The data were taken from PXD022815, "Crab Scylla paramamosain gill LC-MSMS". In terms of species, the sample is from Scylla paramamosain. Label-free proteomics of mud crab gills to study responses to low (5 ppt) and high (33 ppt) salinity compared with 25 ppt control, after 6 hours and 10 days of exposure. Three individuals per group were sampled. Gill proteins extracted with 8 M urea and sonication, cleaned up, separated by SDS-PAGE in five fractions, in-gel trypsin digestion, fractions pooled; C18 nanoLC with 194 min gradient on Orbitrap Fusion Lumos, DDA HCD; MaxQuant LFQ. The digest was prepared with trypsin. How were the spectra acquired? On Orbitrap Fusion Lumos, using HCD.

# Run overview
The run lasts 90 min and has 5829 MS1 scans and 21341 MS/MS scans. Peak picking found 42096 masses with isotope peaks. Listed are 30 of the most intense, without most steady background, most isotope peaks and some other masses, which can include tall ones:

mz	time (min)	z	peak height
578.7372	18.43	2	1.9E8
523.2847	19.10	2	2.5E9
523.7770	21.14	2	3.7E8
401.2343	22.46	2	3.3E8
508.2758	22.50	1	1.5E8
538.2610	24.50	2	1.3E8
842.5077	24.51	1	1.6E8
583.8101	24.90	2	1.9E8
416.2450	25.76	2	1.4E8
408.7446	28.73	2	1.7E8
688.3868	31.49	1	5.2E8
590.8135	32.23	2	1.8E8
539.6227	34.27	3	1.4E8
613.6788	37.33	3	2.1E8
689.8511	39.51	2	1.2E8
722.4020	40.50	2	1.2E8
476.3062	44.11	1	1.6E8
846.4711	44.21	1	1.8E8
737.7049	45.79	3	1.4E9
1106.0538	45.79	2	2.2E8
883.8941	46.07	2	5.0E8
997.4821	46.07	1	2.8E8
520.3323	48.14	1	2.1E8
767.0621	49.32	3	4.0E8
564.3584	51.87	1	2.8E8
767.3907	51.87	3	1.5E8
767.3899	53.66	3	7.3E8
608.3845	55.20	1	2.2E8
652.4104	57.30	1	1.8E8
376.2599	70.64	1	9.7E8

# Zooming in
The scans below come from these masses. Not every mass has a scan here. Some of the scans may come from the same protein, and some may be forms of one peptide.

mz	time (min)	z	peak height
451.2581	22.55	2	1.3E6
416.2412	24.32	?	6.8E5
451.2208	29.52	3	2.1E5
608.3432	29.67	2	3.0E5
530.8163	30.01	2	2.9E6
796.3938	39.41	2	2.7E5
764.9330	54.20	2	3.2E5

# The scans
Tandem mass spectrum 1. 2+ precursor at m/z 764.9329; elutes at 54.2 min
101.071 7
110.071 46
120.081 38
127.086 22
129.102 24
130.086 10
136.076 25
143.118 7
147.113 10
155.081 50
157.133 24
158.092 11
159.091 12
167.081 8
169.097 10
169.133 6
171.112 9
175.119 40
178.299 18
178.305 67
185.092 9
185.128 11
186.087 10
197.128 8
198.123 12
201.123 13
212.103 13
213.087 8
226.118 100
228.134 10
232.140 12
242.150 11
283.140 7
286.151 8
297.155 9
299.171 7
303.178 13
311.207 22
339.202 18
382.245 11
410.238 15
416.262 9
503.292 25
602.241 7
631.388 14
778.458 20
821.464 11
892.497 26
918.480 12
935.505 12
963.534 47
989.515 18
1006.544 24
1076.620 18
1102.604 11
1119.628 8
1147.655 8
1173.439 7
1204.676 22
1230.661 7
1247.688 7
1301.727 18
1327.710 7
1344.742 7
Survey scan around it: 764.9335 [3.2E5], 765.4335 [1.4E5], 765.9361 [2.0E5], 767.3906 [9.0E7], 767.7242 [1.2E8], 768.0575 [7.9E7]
Assignments: no assignments
First choice: unknown

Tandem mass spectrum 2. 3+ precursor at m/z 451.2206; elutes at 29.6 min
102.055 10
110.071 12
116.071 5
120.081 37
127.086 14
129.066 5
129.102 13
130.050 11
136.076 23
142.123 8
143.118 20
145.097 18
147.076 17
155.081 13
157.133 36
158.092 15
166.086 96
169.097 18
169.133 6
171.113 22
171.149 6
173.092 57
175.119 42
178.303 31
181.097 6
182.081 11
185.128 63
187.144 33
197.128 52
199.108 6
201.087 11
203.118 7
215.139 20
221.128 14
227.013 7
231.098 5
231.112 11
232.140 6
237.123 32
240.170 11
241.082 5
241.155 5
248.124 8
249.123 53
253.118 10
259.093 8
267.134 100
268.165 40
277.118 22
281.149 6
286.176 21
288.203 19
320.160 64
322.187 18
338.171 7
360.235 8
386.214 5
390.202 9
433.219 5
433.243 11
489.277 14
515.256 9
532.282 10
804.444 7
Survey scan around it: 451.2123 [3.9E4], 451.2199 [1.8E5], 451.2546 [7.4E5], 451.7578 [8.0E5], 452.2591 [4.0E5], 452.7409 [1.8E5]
Assignments: 175.12 = y1 +R, 232.14 = y2 +G, 532.28 = y4 +EK(carb), 201.09 = b2 +AE, 158.09 = y1-17, 386.21 = y3-17, 515.26 = y4-17, 173.09 = a2, 102.06 = Imm-E, 120.08 = Imm-F
First choice: AEEEFTIEK(carb)GR
P(correct): 35%
Protein: Uncharacterized protein (O3P69_015884, A0AAW0T7W8), if the peptide is right

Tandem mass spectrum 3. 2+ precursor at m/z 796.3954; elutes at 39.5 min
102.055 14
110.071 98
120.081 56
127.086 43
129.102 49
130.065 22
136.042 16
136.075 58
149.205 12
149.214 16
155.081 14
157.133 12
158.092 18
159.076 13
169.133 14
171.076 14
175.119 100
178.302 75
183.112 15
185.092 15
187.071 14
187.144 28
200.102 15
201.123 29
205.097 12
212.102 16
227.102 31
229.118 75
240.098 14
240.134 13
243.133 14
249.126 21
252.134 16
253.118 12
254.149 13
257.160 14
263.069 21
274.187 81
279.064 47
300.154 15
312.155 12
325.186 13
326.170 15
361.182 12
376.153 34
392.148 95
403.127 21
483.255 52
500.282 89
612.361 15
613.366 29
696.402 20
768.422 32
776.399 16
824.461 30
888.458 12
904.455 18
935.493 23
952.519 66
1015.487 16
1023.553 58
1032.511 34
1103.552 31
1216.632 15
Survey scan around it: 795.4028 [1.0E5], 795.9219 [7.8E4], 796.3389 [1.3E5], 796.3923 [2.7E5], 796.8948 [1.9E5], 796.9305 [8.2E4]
Assignments: 175.12 = y1 +R, 274.19 = y2 +V, 500.28 = y4 +PE, 613.37 = y5 +L, 776.40 = y6 +M(diox), 904.46 = y7 +Q, 1032.51 = y8 +Q, 1103.55 = y9 +A, 1216.63 = y10 +L, 229.12 = b2 +LD, 376.15 = b3 +M(ox), 158.09 = y1-17, 257.16 = y2-17, 483.26 = y4-17, 1015.49 = y8-17, 312.16 = b3-64, 201.12 = a2, 326.17 = internal PEV, 102.06 = Imm-E
First choice: LDM(ox)LAQQM(diox)LPEVR
P(correct): 90%
Protein: Uncharacterized protein (O3P69_015884, A0AAW0T7W8)

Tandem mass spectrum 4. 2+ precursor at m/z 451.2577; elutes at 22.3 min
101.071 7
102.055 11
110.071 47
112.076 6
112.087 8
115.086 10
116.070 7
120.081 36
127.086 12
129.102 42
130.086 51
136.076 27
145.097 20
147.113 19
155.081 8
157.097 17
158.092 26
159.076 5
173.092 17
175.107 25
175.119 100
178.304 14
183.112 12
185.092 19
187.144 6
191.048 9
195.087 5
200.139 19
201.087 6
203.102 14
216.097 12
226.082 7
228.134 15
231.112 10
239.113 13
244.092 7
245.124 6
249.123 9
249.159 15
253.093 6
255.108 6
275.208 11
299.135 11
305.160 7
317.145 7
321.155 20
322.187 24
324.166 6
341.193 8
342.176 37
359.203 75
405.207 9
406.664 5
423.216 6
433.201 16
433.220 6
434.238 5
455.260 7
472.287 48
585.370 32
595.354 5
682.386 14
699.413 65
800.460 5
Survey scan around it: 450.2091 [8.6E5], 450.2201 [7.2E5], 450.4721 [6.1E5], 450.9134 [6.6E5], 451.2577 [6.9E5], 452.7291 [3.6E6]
Assignments: 175.12 = y1 +R, 359.20 = y3 +PS, 472.29 = y4 +L, 585.37 = y5 +L, 699.41 = y6 +N, 800.46 = y7 +T, 203.10 = b2 +TT, 317.15 = b3 +N, 158.09 = y1-17, 245.12 = y2-17, 341.19 = y3-18, 342.18 = y3-17, 455.26 = y4-17, 228.13 = y4-17^2, 682.39 = y6-17, 185.09 = b2-18, 299.14 = b3-18, 175.11 = a2, 216.10 = internal TN, 112.09 = Imm-R-17
First choice: TTNLLPSR
P(correct): 99%
Protein: 40S ribosomal protein S15a (O3P69_015869, A0AAW0T7Y9)

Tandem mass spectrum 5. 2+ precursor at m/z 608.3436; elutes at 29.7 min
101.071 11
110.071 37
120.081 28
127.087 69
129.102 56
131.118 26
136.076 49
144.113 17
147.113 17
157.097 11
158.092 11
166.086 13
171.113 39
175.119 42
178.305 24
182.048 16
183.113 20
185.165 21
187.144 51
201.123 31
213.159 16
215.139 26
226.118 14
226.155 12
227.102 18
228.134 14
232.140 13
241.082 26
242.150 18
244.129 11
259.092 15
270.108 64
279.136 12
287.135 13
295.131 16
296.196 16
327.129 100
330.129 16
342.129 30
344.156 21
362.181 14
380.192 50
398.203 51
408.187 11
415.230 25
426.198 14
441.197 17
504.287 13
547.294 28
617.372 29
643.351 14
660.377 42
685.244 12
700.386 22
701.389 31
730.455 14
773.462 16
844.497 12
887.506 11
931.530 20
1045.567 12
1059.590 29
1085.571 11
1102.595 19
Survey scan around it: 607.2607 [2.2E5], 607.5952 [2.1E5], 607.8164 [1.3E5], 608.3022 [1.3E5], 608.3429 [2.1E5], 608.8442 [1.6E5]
Assignments: 175.12 = y1 +R, 547.29 = y4 +NK(carb)S, 660.38 = y5 +L, 773.46 = y6 +L, 887.51 = y7 +N, 1045.57 = y9 +AS, 1102.60 = y10 +G, 171.11 = b2 +IG, 242.15 = b3 +A, 158.09 = y1-17, 643.35 = y5-17, 1085.57 = y10-17, 426.20 = b5-17
First choice: IGASNLLNK(carb)SR
P(correct): 90%
Protein: Uncharacterized protein (O3P69_015884, A0AAW0T7W8)

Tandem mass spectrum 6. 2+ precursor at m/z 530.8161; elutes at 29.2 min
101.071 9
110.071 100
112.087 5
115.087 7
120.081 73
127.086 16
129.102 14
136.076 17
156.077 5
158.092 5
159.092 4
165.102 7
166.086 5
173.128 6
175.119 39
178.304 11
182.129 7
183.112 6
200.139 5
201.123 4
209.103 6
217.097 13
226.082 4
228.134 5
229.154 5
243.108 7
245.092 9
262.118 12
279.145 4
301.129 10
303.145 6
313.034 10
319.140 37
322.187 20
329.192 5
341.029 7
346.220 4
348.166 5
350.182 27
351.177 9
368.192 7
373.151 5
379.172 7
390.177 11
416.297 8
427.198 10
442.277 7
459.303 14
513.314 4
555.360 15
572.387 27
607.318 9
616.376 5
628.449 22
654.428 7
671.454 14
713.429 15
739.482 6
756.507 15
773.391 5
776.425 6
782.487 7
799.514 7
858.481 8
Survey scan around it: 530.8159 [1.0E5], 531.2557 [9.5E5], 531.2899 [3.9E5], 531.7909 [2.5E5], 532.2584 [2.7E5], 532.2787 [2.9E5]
Assignments: 175.12 = y1 +R, 346.22 = y2 +K(carb), 459.30 = y3 +L, 572.39 = y4 +I, 671.45 = y5 +V, 799.51 = y6 +Q, 262.12 = b2 +FN, 390.18 = b3 +Q, 158.09 = y1-17, 329.19 = y2-17, 442.28 = y3-17, 555.36 = y4-17, 654.43 = y5-17, 782.49 = y6-17, 245.09 = b2-17, 373.15 = b3-17, 101.07 = Imm-Q, 112.09 = Imm-R-17, 120.08 = Imm-F
First choice: FNQVILK(carb)R
P(correct): 90%
Protein: Large ribosomal subunit protein eL18 (O3P69_004896, A0AAW0UBG5)

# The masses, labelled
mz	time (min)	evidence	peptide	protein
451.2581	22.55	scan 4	TTNLLPSR	40S ribosomal protein S15a (A0AAW0T7Y9)
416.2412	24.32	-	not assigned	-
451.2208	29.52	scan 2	AEEEFTIEK(carb)GR (only a guess)	Uncharacterized protein (A0AAW0T7W8), if the peptide is right
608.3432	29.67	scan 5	IGASNLLNK(carb)SR	Uncharacterized protein (A0AAW0T7W8)
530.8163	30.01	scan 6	FNQVILK(carb)R	Large ribosomal subunit protein eL18 (A0AAW0UBG5)
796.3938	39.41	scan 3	LDM(ox)LAQQM(diox)LPEVR	Uncharacterized protein (A0AAW0T7W8)
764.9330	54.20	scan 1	not assigned	-

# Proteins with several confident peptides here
- Scans 3 and 5: 2 peptides of Uncharacterized protein (O3P69_015884, A0AAW0T7W8). These scans cover residues 70-80 and 201-213 of its 227 residues. Scan 2 may belong here too.